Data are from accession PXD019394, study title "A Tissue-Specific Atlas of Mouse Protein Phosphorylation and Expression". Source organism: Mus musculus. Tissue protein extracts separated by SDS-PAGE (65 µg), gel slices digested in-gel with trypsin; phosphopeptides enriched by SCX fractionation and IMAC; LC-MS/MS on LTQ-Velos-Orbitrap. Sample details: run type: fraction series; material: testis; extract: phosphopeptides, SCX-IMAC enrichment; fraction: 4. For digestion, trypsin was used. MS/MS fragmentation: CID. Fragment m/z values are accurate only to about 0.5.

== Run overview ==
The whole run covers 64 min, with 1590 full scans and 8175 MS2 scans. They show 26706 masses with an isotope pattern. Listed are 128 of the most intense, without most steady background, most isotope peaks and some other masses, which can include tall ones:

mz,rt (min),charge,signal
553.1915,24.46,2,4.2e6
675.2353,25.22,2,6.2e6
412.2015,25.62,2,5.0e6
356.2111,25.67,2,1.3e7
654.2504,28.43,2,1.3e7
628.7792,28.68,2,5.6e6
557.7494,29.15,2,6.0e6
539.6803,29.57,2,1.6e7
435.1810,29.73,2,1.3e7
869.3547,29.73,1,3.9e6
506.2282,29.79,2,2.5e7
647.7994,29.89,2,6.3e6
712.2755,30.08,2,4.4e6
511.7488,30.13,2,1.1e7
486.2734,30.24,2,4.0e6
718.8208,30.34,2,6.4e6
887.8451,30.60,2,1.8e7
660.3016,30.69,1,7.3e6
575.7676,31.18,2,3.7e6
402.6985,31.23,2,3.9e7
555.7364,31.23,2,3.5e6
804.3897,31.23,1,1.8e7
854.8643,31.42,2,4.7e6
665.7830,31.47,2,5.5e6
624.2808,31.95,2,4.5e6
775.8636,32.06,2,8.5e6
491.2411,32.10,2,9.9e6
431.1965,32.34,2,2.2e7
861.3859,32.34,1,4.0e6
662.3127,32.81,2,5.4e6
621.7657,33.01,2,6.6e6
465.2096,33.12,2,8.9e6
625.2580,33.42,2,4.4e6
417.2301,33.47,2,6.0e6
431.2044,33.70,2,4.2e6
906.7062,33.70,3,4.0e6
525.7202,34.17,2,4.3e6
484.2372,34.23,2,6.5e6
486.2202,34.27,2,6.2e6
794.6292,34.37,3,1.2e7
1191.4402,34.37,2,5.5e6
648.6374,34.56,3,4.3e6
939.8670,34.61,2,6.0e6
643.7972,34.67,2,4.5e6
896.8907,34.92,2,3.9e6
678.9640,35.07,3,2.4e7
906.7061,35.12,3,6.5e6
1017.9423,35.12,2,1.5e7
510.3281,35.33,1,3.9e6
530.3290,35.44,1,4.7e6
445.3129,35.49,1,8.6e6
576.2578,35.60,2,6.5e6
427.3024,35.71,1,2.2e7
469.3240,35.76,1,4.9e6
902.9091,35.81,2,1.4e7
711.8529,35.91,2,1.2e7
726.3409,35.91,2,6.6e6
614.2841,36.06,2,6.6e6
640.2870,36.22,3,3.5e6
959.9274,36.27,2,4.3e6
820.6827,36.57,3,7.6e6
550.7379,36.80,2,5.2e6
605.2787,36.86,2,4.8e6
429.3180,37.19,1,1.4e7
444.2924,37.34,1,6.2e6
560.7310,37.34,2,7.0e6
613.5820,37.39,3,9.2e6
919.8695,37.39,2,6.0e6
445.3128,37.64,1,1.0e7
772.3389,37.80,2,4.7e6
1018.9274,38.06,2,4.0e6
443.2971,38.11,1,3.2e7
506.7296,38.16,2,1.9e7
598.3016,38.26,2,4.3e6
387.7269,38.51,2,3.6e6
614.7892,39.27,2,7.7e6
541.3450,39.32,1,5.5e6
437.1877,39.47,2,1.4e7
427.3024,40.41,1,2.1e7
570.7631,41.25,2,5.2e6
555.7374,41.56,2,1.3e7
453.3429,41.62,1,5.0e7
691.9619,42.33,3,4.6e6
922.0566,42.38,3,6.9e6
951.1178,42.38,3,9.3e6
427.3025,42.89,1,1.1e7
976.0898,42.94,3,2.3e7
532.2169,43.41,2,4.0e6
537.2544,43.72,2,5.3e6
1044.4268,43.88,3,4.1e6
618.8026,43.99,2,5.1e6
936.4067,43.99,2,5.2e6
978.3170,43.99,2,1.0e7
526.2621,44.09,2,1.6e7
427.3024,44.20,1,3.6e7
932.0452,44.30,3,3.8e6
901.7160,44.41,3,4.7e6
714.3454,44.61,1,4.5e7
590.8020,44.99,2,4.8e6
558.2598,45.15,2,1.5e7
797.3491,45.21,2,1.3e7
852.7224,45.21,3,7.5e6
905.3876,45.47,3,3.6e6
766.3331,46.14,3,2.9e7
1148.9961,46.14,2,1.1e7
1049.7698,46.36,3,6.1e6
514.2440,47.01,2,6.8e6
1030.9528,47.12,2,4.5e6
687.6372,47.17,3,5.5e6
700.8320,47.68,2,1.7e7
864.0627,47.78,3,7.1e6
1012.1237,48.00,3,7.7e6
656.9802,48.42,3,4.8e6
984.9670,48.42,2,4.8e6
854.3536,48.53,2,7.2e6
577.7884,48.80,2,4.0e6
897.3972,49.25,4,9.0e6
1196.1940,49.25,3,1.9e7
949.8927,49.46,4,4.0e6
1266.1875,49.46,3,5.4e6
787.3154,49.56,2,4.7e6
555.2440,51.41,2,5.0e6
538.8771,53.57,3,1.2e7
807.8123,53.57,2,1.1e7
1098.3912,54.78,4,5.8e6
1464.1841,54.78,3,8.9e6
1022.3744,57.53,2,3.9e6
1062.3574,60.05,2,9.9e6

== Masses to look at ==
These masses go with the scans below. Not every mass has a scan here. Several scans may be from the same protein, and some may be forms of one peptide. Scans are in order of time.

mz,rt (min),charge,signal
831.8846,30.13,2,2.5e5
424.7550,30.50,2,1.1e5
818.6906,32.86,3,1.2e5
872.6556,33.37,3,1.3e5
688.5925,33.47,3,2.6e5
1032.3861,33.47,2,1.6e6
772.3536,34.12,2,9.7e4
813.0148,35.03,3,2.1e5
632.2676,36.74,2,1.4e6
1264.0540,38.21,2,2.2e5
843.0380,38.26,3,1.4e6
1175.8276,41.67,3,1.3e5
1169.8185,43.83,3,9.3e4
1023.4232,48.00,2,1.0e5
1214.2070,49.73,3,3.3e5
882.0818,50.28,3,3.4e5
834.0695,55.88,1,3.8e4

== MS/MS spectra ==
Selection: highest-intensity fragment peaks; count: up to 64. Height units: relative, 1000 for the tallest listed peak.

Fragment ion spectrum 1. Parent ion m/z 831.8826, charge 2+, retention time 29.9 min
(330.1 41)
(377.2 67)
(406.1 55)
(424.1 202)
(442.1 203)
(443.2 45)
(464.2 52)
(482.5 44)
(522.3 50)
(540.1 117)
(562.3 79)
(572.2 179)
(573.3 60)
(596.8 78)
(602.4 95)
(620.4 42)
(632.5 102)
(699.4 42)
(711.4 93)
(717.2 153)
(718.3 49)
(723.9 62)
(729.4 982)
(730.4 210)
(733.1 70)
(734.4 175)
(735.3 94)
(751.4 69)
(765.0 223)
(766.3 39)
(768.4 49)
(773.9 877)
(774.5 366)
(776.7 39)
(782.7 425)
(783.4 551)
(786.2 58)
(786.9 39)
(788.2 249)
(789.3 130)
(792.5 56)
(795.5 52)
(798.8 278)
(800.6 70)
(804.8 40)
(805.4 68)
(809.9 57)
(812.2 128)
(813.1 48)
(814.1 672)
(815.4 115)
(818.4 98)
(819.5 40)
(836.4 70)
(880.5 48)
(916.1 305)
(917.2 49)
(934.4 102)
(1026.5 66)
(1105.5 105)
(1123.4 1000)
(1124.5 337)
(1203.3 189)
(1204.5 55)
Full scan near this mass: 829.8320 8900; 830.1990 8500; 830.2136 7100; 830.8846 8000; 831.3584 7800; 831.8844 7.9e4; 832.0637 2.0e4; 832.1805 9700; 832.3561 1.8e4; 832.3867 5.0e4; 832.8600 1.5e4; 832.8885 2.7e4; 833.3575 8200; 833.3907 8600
Peptide call: TPSSS[+79.9663]PPVTPPASETK
P(correct): 55%
Not ruled out: TPS[+79.9663]SSPPVTPPASETK, probability 20%; T[+79.9663]PSSSPPVTPPASETK, probability 20%
The peaks do not settle the modification site.
Matched peaks for the first candidate:
y3	377.2
y4	464.2
y6	632.5
y7	729.4
y10	1026.5
y11	1123.4
y11++	562.3
b5	540.1
b7	734.4
b9	934.4
y7-H2O	711.4
y11-H2O	1105.5
y12-H3PO4++	596.8
b5-H3PO4	442.1
b5-H2O	522.3
b9-H3PO4	836.4
a8	805.4
precursor-H3PO4++	783.4
b5-H3PO4 M+1	443.2
y7 M+1	730.4
y11 M+1	1124.5

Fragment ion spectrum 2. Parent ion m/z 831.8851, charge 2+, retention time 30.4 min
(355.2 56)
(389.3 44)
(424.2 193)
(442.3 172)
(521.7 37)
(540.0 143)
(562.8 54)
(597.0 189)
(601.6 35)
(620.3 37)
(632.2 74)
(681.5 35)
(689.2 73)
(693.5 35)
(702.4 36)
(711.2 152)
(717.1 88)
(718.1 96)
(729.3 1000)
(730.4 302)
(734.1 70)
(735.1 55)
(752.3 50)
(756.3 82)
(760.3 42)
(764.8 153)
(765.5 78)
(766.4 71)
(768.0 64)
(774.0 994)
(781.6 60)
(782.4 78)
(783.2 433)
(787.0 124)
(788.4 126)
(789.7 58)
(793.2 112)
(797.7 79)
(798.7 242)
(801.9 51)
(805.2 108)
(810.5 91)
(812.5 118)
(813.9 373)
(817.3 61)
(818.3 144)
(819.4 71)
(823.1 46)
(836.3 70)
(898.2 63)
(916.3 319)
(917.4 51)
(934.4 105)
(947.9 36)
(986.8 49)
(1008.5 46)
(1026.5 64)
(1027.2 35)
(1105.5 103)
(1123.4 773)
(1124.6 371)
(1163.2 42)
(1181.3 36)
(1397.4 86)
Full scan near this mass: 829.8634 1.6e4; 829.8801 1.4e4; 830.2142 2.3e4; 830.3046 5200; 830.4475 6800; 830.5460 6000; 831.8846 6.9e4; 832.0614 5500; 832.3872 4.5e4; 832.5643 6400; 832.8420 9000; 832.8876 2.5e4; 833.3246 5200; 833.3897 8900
Peptide call: TPSSS[+79.9663]PPVTPPASETK
P(correct): 90%
Matched peaks:
y6	632.2
y7	729.3
y10	1026.5
y11	1123.4
b5	540.0
b7	734.1
b9	934.4
y7-H2O	711.2
y10-H2O	1008.5
y11-H2O	1105.5
y12-H3PO4++	597.0
b4-H2O	355.2
b5-H3PO4	442.3
b7-NH3	717.1
b9-H3PO4	836.3
b9-H2O	916.3
b12-H2O	1181.3
b14-H2O	1397.4
precursor-H3PO4++	783.2
y7 M+1	730.4
b9-H2O M+1	917.4
y11 M+1	1124.6

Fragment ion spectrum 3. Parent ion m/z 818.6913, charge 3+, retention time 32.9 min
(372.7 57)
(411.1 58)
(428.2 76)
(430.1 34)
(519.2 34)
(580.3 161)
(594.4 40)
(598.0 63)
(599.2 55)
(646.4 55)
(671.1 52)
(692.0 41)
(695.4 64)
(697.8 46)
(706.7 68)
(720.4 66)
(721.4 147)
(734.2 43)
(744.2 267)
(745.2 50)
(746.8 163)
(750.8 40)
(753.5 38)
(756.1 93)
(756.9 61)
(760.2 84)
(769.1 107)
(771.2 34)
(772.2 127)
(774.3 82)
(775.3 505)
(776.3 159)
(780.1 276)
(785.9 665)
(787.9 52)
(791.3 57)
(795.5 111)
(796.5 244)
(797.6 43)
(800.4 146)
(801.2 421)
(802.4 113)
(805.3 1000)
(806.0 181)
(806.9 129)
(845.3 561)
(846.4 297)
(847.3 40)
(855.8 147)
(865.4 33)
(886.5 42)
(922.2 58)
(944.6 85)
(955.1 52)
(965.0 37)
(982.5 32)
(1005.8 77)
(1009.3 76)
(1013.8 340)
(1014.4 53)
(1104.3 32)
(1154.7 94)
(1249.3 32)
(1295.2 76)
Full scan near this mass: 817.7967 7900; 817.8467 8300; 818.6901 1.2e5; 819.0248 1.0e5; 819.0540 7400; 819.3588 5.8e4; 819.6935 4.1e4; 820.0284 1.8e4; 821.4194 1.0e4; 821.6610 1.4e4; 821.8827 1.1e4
Peptide call: QGGGQPSSFS[+79.9663]PGQSQVTPQDQEK
P(correct): 55%
Not ruled out: QGGGQPSS[+79.9663]FSPGQSQVTPQDQEK, probability 30%; QGGGQPS[+79.9663]SFSPGQSQVTPQDQEK, probability 5%
The peaks do not settle the modification site.
Matched peaks for the first candidate:
y4	519.2
y6	744.2
y6++	372.7
y7	845.3
y8	944.6
y10++	580.3
y13++	721.4
y16++	922.2
y18++	1013.8
b5	428.2
b14++	692.0
y18-H3PO4++	965.0
b5-NH3	411.1
b15-H3PO4++	706.7
b15-H2O++	746.8
b15++ or y14-H3PO4++	756.1
b16++ or y14++	805.3
b17++ or b18-H3PO4++	855.8
b22++ or y22-H2O++	1154.7
precursor-H3PO4+++	785.9
y6 M+1	745.2

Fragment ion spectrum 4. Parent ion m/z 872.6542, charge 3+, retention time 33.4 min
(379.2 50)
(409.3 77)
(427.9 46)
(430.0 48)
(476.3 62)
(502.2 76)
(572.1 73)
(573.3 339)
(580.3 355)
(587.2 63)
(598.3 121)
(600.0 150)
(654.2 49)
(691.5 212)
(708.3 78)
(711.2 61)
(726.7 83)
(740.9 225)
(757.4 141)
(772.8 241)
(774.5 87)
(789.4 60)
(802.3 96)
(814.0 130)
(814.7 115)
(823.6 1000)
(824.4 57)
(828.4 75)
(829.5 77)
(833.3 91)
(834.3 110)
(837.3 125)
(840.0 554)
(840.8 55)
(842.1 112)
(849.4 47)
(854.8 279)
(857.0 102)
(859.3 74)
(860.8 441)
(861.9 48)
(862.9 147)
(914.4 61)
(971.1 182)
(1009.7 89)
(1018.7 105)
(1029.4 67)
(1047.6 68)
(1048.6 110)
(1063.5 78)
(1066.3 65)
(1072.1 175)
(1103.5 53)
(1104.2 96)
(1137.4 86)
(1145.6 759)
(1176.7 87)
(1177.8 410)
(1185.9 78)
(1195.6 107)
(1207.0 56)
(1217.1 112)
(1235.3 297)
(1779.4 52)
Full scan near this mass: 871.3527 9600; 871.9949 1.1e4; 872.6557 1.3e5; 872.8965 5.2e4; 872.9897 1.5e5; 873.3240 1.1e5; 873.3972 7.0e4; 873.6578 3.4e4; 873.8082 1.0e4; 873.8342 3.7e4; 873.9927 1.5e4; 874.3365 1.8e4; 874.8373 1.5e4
Peptide call: VEEDS[+79.9663]DSETYGEENDEQGNFSR
P(correct): 80%
Not ruled out: VEEDSDS[+79.9663]ETYGEENDEQGNFSR, probability 15%
The peaks do not settle the modification site.
Matched peaks for the first candidate:
y3	409.3
y5	580.3
y6	708.3
y7	837.3
y9	1066.3
y10	1195.6
y12++	691.5
y13++	772.8
y14++	823.6
b7	842.1
b8	971.1
b10	1235.3
b12++	711.2
b14++	833.3
b15	1779.4
b17++	1018.7
b18++	1047.6
b19++	1104.2
b20++	1177.8
y18-H2O++	1063.5
y20-H3PO4++	1145.6
b10-H3PO4	1137.4
b13-H3PO4++	726.7
b17-H2O++	1009.7
b9 or y18++	1072.1
precursor-H3PO4+++	840.0

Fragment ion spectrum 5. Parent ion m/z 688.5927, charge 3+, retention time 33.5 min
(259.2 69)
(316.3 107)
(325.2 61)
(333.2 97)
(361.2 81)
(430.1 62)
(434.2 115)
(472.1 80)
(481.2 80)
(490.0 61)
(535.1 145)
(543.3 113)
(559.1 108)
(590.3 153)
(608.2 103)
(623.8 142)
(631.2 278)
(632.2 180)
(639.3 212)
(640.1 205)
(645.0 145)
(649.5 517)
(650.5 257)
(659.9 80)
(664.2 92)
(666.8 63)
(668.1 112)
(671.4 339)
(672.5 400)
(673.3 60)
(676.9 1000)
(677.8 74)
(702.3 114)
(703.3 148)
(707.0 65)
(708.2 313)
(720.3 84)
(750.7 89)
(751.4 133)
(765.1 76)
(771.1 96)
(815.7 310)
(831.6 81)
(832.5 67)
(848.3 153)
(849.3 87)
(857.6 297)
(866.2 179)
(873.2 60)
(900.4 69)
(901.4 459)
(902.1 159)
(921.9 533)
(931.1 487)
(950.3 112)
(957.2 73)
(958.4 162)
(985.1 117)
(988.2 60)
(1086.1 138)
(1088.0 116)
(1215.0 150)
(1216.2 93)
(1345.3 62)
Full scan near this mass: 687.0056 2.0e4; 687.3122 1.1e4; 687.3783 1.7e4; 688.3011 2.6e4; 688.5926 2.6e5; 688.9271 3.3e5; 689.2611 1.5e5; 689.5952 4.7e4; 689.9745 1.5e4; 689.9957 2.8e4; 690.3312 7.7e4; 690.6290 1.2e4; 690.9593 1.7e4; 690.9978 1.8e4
Peptide call: MLGEDS[+79.9663]DEEEEANTTEGK
P(correct): 90%
Matched peaks:
y3	333.2
y4	434.2
y5	535.1
y6	649.5
y6++	325.2
y7	720.3
y9++	490.0
b8	957.2
b9	1086.1
b10++	608.2
b11++	672.5
b12++	708.2
b13++	765.1
b14++	815.7
b15++	866.2
b16++	931.1
y6-H2O	631.2
y7-H2O	702.3
y7-NH3	703.3
y13-H2O++	750.7
y16-H2O++	901.4
b8-H3PO4++	430.1
b9-H3PO4	988.2
b10-H3PO4++	559.1
b11-H3PO4++	623.8
b16-H2O++	921.9
b17-H2O++	950.3
y6 M+1	650.5

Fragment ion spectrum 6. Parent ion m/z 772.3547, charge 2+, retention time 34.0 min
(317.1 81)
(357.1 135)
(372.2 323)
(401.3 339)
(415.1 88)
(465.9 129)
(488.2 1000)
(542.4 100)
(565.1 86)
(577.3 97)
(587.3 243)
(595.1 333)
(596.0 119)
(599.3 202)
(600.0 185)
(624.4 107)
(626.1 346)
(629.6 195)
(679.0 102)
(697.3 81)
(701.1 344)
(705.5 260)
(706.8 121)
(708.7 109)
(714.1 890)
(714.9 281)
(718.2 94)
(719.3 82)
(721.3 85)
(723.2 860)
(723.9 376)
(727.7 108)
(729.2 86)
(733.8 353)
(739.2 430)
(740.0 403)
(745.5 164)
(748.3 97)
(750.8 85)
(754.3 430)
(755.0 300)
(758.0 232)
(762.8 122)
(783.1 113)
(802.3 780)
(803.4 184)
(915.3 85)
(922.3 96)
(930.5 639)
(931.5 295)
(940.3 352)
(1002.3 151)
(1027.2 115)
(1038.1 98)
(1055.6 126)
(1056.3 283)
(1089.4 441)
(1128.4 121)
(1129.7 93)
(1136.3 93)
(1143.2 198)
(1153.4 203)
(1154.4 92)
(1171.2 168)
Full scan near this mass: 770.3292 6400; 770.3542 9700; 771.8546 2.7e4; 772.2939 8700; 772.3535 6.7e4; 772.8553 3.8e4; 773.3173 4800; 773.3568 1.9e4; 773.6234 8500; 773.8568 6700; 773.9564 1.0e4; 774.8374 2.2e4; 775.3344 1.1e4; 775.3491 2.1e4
Peptide call: TS[+79.9663]SVSSISQVSPER
P(correct): 45%
Not ruled out: TSS[+79.9663]VSSISQVSPER, probability 25%; T[+79.9663]SSVSSISQVSPER, probability 25%
The peaks do not settle the modification site.
Matched peaks for the first candidate:
y3	401.3
y4	488.2
y5	587.3
y7	802.3
y8	915.3
y9	1002.3
y10	1089.4
y11++	595.1
b10	1056.3
b11	1143.2
y6-H2O	697.3
b4-H3PO4	357.1
precursor-H3PO4++	723.2
y7 M+1	803.4

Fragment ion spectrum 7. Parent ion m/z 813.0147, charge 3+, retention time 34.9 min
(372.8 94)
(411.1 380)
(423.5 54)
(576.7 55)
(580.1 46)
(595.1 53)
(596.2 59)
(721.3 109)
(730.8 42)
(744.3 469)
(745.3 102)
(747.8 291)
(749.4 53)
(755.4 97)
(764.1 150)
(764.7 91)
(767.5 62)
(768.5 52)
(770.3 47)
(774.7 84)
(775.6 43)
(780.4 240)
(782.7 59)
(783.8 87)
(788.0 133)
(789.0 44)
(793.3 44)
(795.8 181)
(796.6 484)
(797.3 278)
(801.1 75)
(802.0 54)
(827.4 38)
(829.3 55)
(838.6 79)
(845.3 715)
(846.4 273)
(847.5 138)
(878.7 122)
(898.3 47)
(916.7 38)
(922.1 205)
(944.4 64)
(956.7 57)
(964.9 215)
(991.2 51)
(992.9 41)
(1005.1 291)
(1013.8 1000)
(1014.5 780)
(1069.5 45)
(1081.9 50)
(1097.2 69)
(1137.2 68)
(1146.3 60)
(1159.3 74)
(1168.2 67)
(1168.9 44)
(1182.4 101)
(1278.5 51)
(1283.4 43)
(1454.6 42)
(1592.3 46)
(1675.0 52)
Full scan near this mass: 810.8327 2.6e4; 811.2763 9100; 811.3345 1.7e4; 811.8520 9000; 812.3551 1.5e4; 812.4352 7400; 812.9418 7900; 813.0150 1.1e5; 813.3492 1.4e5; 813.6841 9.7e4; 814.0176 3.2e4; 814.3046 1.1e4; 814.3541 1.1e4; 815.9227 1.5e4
Peptide call: [-17.0265]-QGGGQPSSFS[+79.9663]PGQSQVTPQDQEK
P(correct): 65%
Not ruled out: [-17.0265]-QGGGQPSS[+79.9663]FSPGQSQVTPQDQEK, probability 20%
The peaks do not settle the modification site.
Matched peaks for the first candidate:
y6	744.3
y6++	372.8
y7	845.3
y8	944.4
y13++	721.3
y15++	878.7
y16++	922.1
y18++	1013.8
b5	411.1
b7	595.1
b13	1278.5
b16++	796.6
y7-H2O	827.4
y14-H2O++	795.8
y17-H3PO4++	916.7
y18-H3PO4++	964.9
y18-H2O++	1005.1
b10-H3PO4	898.3
b16-H2O++	788.0
b22-H3PO4++	1097.2
b16-H3PO4++ or b15++	747.8
precursor-H3PO4+++	780.4
y6 M+1	745.3
y7 M+1	846.4

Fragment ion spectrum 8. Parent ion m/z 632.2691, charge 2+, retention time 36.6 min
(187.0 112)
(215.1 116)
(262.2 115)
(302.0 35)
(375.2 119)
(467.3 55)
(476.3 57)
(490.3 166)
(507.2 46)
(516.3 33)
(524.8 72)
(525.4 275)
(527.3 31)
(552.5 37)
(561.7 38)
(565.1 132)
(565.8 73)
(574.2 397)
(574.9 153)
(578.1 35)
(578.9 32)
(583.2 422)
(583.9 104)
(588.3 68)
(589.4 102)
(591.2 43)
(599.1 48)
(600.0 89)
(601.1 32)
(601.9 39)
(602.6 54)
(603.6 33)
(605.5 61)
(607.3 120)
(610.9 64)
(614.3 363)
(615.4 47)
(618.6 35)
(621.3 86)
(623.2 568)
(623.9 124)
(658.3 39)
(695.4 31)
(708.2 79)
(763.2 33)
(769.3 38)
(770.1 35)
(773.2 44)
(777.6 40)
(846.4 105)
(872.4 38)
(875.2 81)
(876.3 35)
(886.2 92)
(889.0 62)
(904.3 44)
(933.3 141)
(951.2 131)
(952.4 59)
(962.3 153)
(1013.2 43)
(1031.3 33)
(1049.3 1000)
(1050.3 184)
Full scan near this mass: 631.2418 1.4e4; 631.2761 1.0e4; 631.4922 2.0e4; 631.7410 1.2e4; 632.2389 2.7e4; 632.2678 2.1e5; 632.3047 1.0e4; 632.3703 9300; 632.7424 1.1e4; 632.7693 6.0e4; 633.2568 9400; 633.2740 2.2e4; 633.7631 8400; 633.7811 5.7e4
Peptide call: TLSSS[+79.9663]SMDLSR
P(correct): 70%
Not ruled out: TLSSSS[+79.9663]MDLSR, probability 20%; TLSS[+79.9663]SSMDLSR, probability 5%
The peaks do not settle the modification site.
Matched peaks for the first candidate:
y2	262.2
y3	375.2
y4	490.3
y5	621.3
y7	875.2
y8	962.3
y9	1049.3
y9++	525.4
b2	215.1
y9-H3PO4++	476.3
b9-H3PO4	904.3
a2	187.0
precursor-H3PO4++	583.2
precursor-H2O++	623.2
y7 M+1	876.3
y9 M+1	1050.3

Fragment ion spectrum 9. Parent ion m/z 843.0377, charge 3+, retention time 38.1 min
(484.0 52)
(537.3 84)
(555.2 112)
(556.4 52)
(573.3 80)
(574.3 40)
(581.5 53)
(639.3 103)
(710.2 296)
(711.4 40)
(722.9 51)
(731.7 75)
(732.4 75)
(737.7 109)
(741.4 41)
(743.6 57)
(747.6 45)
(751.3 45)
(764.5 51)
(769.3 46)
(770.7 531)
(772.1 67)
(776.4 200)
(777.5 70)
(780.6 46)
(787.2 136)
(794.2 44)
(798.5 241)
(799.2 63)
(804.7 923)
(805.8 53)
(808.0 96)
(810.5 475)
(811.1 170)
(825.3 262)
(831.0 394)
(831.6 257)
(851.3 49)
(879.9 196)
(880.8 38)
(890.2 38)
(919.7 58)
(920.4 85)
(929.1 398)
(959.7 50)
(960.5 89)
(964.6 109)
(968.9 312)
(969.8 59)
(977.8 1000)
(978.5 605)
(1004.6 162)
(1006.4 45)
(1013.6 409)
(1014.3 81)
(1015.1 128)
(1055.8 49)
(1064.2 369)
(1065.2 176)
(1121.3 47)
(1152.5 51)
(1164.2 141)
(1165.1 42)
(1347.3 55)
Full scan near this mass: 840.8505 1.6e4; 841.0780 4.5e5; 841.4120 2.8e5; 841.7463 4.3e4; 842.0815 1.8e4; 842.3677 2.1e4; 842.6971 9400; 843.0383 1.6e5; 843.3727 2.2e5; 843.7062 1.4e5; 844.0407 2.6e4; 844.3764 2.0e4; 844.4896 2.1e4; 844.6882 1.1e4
Peptide call: LSSLTAPVGEKS[+79.9663]PDSTS[+79.9663]PSYSTR
P(correct): 75%
Not ruled out: LSSLTAPVGEKS[+79.9663]PDST[+79.9663]SPSYSTR, probability 5%
The peaks do not settle the modification site.
Matched peaks for the first candidate:
y6	710.2
y11++	639.3
y13++	787.2
y14++	851.3
y15++	879.9
y17++	977.8
y18++	1013.6
y19++	1064.2
y21++	1164.2
y21+++	776.4
b6	573.3
b8	769.3
b13	1347.3
b14++	731.7
y13-H3PO4++	737.7
y15-H3PO4++	831.0
y16-H2O++	920.4
y17-H2O++	968.9
y18-H3PO4++	964.6
y18-H2O++	1004.6
y19-H3PO4++	1015.1
b6-H2O	555.2
b8-H2O	751.3
b12-H3PO4	1152.5
y16++ or y17-H3PO4++	929.1
precursor-H3PO4+++	810.5
b6 M+1	574.3
y6 M+1	711.4

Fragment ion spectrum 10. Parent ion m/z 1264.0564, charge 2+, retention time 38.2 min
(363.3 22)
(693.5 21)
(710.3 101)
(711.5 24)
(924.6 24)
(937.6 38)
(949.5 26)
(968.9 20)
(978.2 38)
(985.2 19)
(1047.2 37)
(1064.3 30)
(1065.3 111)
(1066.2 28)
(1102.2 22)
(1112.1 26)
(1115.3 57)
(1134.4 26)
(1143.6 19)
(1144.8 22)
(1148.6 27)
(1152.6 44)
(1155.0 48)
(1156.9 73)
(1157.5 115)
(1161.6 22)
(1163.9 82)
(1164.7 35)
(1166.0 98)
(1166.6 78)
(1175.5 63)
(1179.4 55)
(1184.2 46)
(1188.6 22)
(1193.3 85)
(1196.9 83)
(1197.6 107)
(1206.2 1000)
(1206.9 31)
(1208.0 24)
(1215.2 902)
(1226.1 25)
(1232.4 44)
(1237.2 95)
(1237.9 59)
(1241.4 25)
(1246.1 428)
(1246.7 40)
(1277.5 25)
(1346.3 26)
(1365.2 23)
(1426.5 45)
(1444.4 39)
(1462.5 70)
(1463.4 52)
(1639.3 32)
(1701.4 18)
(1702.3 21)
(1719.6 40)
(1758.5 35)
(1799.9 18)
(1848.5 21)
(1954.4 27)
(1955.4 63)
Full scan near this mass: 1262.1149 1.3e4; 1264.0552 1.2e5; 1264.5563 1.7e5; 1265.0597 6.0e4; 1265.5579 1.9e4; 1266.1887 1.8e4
Peptide call: LSSLTAPVGEKS[+79.9663]PDSTS[+79.9663]PSYSTR
P(correct): 75%
Not ruled out: LSSLTAPVGEKS[+79.9663]PDS[+79.9663]TSPSYSTR, probability 10%; LSSLTAPVGEKS[+79.9663]PDST[+79.9663]SPSYSTR, probability 5%
The peaks do not settle the modification site.
Matched peaks for the first candidate:
y3	363.3
y6	710.3
y8	978.2
y9	1065.3
y11	1277.5
y12	1444.4
y15	1758.5
y21++	1163.9
b14	1462.5
y11-H3PO4	1179.4
y12-H3PO4	1346.3
y12-H2O	1426.5
b10-H2O	937.6
b12-H3PO4	1152.6
b12-H2O	1232.4
b17-H3PO4	1719.6
precursor-H3PO4++	1215.2
y6 M+1	711.5
y9 M+1	1066.2
b14 M+1	1463.4

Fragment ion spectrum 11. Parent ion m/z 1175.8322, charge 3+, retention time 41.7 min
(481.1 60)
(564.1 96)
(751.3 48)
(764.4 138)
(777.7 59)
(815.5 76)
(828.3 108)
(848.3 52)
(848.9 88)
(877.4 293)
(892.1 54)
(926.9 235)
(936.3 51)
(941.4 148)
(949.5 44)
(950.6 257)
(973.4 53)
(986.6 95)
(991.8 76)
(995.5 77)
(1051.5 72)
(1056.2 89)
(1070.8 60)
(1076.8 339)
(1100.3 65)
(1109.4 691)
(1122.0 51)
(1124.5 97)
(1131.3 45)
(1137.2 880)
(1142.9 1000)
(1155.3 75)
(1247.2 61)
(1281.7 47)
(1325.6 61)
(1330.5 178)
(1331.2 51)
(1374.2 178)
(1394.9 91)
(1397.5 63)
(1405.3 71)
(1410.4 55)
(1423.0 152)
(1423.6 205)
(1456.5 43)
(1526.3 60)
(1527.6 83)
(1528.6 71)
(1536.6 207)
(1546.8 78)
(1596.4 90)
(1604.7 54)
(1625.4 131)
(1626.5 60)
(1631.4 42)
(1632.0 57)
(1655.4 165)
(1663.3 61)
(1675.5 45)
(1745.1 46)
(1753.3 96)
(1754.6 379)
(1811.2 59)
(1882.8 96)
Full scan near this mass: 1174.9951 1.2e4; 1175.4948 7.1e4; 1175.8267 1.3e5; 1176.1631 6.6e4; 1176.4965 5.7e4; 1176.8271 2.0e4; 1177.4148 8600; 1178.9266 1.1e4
Peptide call: QAPGVGAVGGAS[+79.9663]PEREEVGAGYNS[+79.9663]EDEYEAAAAR at M+1
P(correct): 85%
Not ruled out: QAPGVGAVGGAS[+79.9663]PEREEVGAGY[+79.9663]NSEDEYEAAAAR at M+1, probability 15%
The peaks do not settle the modification site.
Matched peaks for the first candidate:
y7	751.3
y10	1124.5
y12	1405.3
y14	1625.4
y15++	848.9
y16	1753.3
y17++	926.9
y19++	1056.2
y22++	1247.2
y23++	1330.5
y25++	1394.9
y26++	1423.0
y29++	1536.6
y31+++	1076.8
y32++	1663.3
y32+++	1109.4
b20++	950.6
b31++	1604.7
b33++	1675.5
y14-H3PO4++	764.4
y16-H3PO4	1655.4
y26-H3PO4++	1374.2
b7-NH3	564.1
b11-NH3	848.3
b15-NH3	1397.5
b20-H2O++	941.4
b22-H2O++	1051.5
y16++ or b18-H2O++	877.4
y14-H3PO4 or y29-H2O++	1527.6
precursor-H3PO4+++	1142.9

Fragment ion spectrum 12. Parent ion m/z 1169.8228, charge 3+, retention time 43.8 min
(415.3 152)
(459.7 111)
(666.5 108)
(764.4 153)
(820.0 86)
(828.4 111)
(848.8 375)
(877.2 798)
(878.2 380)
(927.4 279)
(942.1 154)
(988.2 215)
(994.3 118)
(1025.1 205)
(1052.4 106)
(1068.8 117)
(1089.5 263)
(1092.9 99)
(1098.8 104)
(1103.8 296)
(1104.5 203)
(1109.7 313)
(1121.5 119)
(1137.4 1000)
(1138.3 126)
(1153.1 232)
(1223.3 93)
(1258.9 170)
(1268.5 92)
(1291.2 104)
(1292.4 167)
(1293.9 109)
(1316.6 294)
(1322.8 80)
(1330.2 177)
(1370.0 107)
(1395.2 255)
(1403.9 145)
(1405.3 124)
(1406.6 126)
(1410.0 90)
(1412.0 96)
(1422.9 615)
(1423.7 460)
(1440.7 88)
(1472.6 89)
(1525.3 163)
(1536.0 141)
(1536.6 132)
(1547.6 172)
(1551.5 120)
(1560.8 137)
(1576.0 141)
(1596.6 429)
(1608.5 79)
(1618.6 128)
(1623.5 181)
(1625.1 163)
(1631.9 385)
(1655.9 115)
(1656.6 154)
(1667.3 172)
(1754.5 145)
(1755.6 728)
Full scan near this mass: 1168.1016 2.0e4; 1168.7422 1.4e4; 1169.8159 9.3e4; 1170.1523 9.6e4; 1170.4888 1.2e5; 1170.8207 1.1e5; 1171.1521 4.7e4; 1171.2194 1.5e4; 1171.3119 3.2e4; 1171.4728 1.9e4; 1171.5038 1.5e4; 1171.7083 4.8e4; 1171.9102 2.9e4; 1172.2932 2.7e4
Peptide call: [-17.0265]-QAPGVGAVGGAS[+79.9663]PEREEVGAGYNS[+79.9663]EDEYEAAAAR
P(correct): 55%
Not ruled out: [-17.0265]-QAPGVGAVGGAS[+79.9663]PEREEVGAGYNSEDEY[+79.9663]EAAAAR, probability 35%
The peaks do not settle the modification site.
Matched peaks for the first candidate:
y15++	848.8
y26++	1422.9
y27++	1472.6
y29++	1536.6
b20++	942.1
b29++	1525.3
b30++	1560.8
b32++	1631.9
b33++	1667.3
y14-NH3	1608.5
b27-H3PO4++	1330.2
b27-H2O++	1370.0
b17++ or y16-H3PO4++	828.4
y13-NH3 or b30-H2O++	1551.5
b17 or y16-H3PO4	1655.9
precursor-H3PO4+++	1137.4

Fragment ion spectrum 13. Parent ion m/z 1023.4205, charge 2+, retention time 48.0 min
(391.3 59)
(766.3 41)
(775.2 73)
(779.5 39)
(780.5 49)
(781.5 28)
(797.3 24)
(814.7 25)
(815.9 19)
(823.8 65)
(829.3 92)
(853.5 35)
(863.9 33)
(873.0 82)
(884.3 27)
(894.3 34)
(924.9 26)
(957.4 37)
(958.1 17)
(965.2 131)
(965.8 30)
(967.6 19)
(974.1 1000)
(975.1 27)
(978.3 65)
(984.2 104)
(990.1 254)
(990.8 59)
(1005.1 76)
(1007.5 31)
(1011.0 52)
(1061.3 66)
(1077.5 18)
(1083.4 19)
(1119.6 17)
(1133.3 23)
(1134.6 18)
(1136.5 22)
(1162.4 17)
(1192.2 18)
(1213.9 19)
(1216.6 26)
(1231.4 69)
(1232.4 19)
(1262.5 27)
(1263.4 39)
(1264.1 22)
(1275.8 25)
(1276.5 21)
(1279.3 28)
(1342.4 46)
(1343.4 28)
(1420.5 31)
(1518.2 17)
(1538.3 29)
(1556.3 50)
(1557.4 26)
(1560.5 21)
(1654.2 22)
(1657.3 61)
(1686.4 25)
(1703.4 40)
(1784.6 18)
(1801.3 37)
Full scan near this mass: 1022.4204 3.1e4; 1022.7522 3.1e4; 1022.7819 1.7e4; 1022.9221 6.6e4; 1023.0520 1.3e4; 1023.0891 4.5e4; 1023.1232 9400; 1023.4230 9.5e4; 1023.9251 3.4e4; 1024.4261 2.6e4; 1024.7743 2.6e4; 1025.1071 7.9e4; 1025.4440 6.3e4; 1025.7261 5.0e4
Peptide call: WNSPAEEGLS[+79.9663]DC[+57.0215]EVFPK at M+1
P(correct): 99%
Matched peaks:
y3	391.3
y7	894.3
y8	1061.3
y10	1231.4
y13	1560.5
y14++	829.3
y15++	873.0
b9	984.2
y11-H3PO4	1262.5
y11-H2O	1342.4
y15-H3PO4++	823.8
b7-NH3	797.3
b13-NH3	1538.3
b14-H3PO4	1556.3
precursor-H3PO4++	974.1
y10 M+1	1232.4
b14-H3PO4 M+1	1557.4

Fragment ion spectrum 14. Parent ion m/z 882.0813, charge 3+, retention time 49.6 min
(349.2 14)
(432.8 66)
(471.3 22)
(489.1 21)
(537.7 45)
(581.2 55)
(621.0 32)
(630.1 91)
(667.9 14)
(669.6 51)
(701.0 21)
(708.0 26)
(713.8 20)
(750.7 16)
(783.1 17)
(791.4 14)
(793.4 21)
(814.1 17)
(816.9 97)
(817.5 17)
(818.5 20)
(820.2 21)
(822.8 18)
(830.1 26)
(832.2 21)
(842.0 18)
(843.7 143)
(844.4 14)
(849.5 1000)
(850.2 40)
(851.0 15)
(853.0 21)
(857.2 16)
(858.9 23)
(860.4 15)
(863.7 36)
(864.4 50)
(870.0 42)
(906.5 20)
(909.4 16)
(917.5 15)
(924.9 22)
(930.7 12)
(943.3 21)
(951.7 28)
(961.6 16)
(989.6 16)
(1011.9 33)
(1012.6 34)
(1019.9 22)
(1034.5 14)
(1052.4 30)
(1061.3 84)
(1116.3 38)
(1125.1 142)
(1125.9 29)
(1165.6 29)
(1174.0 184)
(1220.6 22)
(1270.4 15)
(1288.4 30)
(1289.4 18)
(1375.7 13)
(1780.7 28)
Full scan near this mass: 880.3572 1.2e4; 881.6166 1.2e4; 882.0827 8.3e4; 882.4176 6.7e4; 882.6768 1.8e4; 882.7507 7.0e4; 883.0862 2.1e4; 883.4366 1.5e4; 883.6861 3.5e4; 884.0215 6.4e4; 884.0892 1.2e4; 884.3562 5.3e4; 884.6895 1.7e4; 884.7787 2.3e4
Peptide call: APEPEPGLDLSLS[+79.9663]PSPLPES[+79.9663]PKAR
P(correct): 45%
Not ruled out: APEPEPGLDLSLSPS[+79.9663]PLPES[+79.9663]PKAR, probability 30%; APEPEPGLDLS[+79.9663]LSPSPLPES[+79.9663]PKAR, probability 20%
The peaks do not settle the modification site.
Matched peaks for the first candidate:
y4	471.3
y7	864.4
y7++	432.8
y9++	537.7
y11++	630.1
y15++	870.0
y18++	1012.6
y19++	1061.3
y21++	1174.0
b17	1780.7
y19-H3PO4++	1011.9
y21-H3PO4++	1125.1
precursor-H3PO4+++	849.5

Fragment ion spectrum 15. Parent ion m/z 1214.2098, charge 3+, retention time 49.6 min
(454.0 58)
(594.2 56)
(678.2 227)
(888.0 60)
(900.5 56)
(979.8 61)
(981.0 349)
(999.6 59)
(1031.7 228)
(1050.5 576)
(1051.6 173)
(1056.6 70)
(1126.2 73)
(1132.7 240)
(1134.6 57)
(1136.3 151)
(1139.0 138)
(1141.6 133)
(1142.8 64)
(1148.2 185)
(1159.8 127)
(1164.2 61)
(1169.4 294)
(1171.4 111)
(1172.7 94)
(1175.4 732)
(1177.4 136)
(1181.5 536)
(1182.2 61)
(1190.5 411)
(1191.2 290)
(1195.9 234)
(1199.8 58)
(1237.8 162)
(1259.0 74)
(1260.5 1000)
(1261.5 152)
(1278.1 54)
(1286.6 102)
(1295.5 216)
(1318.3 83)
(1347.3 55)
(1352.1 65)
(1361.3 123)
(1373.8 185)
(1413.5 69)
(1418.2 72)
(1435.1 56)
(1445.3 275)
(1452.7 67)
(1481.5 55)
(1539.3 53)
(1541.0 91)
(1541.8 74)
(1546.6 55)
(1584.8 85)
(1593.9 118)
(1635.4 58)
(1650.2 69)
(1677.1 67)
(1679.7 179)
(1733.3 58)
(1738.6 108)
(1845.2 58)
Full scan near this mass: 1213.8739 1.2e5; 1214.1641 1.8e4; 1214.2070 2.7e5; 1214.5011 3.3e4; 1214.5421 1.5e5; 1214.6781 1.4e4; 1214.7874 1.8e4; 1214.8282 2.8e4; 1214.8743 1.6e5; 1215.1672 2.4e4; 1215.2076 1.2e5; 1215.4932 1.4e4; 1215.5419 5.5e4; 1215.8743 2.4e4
Peptide call: AKSS[+79.9663]PSISS[+79.9663]PSSAAC[+57.0215]TPSC[+57.0215]AGDLPLPSSTPTFSVK at M+1
P(correct): 30%
Not ruled out: AKSS[+79.9663]PSIS[+79.9663]SPSSAAC[+57.0215]TPSC[+57.0215]AGDLPLPSSTPTFSVK at M+1, probability 10%; AKSS[+79.9663]PS[+79.9663]ISSPSSAAC[+57.0215]TPSC[+57.0215]AGDLPLPSSTPTFSVK at M+1, probability 5%; AKS[+79.9663]SPSISS[+79.9663]PSSAAC[+57.0215]TPSC[+57.0215]AGDLPLPSSTPTFSVK at M+1, probability 5%
The peaks do not settle the modification site.
Matched peaks for the first candidate:
y6	678.2
y10	1050.5
y12	1260.5
y13	1373.8
y19++	981.0
y20++	1031.7
y26++	1318.3
y28++	1445.3
y31++	1593.9
y32++	1677.1
b13	1347.3
b16	1679.7
y29-H3PO4++	1452.7
y31-H2O++	1584.8
b11-H2O	1171.4
b23-H3PO4++	1141.6
b25-H2O++	1286.6
b23++ or y34+++	1190.5
b25++ or b26-H3PO4++	1295.5
b34-NH3++ or b34-H2O++	1738.6
precursor-H3PO4+++	1181.5
y10 M+1	1051.6
y12 M+1	1261.5

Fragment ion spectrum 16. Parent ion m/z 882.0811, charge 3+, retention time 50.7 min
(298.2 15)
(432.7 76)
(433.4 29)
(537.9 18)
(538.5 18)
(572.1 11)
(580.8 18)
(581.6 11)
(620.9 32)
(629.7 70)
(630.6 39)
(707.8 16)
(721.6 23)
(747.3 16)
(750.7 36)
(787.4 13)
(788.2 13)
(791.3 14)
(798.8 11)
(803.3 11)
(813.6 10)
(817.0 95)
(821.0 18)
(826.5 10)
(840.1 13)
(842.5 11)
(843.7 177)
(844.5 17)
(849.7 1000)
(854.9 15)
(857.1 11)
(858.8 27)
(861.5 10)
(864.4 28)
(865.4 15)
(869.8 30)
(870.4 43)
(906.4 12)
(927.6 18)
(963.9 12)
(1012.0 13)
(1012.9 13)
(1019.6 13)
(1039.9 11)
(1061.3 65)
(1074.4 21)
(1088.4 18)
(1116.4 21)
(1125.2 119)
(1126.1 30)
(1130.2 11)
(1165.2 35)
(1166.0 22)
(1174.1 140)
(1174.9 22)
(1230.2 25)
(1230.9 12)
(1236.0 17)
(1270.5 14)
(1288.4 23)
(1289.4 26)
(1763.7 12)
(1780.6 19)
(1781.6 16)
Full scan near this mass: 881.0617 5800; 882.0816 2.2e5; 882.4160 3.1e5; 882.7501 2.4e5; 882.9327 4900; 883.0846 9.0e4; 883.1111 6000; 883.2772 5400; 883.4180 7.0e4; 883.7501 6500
Peptide call: APEPEPGLDLSLS[+79.9663]PSPLPES[+79.9663]PKAR
P(correct): 60%
Not ruled out: APEPEPGLDLS[+79.9663]LSPSPLPES[+79.9663]PKAR, probability 35%
The peaks do not settle the modification site.
Matched peaks for the first candidate:
y7	864.4
y7++	432.7
y9	1074.4
y11++	629.7
y15++	869.8
y19++	1061.3
y21++	1174.1
y20-H2O++	1116.4
b13-H3PO4	1288.4
y21-H3PO4++ or y20++	1125.2
precursor-H3PO4+++	849.7
y7 M+1	865.4

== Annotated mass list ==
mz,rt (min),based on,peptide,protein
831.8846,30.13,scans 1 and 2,TPSSS[+79.9663]PPVTPPASETK,Dtl
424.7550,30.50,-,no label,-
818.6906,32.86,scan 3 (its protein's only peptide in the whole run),QGGGQPSSFS[+79.9663]PGQSQVTPQDQEK (site uncertain),Cstf2t (rests on one peptide)
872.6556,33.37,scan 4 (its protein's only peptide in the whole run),VEEDS[+79.9663]DSETYGEENDEQGNFSR (site uncertain),Aven (rests on one peptide)
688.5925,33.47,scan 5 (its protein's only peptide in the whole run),MLGEDS[+79.9663]DEEEEANTTEGK,Slc4a1ap (rests on one peptide)
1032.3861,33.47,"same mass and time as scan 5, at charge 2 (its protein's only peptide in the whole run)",MLGEDS[+79.9663]DEEEEANTTEGK,Slc4a1ap (rests on one peptide)
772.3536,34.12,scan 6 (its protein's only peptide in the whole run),TS[+79.9663]SVSSISQVSPER (site uncertain),Pi4ka (rests on one peptide)
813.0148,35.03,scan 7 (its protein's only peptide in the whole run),[-17.0265]-QGGGQPSSFS[+79.9663]PGQSQVTPQDQEK (site uncertain),Cstf2t (rests on one peptide)
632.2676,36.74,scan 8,TLSSS[+79.9663]SMDLSR (site uncertain),Klc2
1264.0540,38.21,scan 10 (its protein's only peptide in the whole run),LSSLTAPVGEKS[+79.9663]PDSTS[+79.9663]PSYSTR (site uncertain),Trappc12 (rests on one peptide)
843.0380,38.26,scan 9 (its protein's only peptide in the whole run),LSSLTAPVGEKS[+79.9663]PDSTS[+79.9663]PSYSTR (uncertain),"Trappc12, if the peptide is right (rests on one peptide)"
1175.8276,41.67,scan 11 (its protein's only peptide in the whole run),QAPGVGAVGGAS[+79.9663]PEREEVGAGYNS[+79.9663]EDEYEAAAAR at M+1 (site uncertain),Otud5 (rests on one peptide)
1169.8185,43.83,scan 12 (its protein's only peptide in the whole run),[-17.0265]-QAPGVGAVGGAS[+79.9663]PEREEVGAGYNS[+79.9663]EDEYEAAAAR (site uncertain),Otud5 (rests on one peptide)
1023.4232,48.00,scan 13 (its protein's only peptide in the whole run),WNSPAEEGLS[+79.9663]DC[+57.0215]EVFPK at M+1,Hspa4 (rests on one peptide)
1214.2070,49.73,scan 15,AKSS[+79.9663]PSISS[+79.9663]PSSAAC[+57.0215]TPSC[+57.0215]AGDLPLPSSTPTFSVK at M+1 (only a guess),"Dtl, if the peptide is right"
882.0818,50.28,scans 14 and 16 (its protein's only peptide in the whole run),APEPEPGLDLSLS[+79.9663]PSPLPES[+79.9663]PKAR (site uncertain),Ppp1r35 (rests on one peptide)
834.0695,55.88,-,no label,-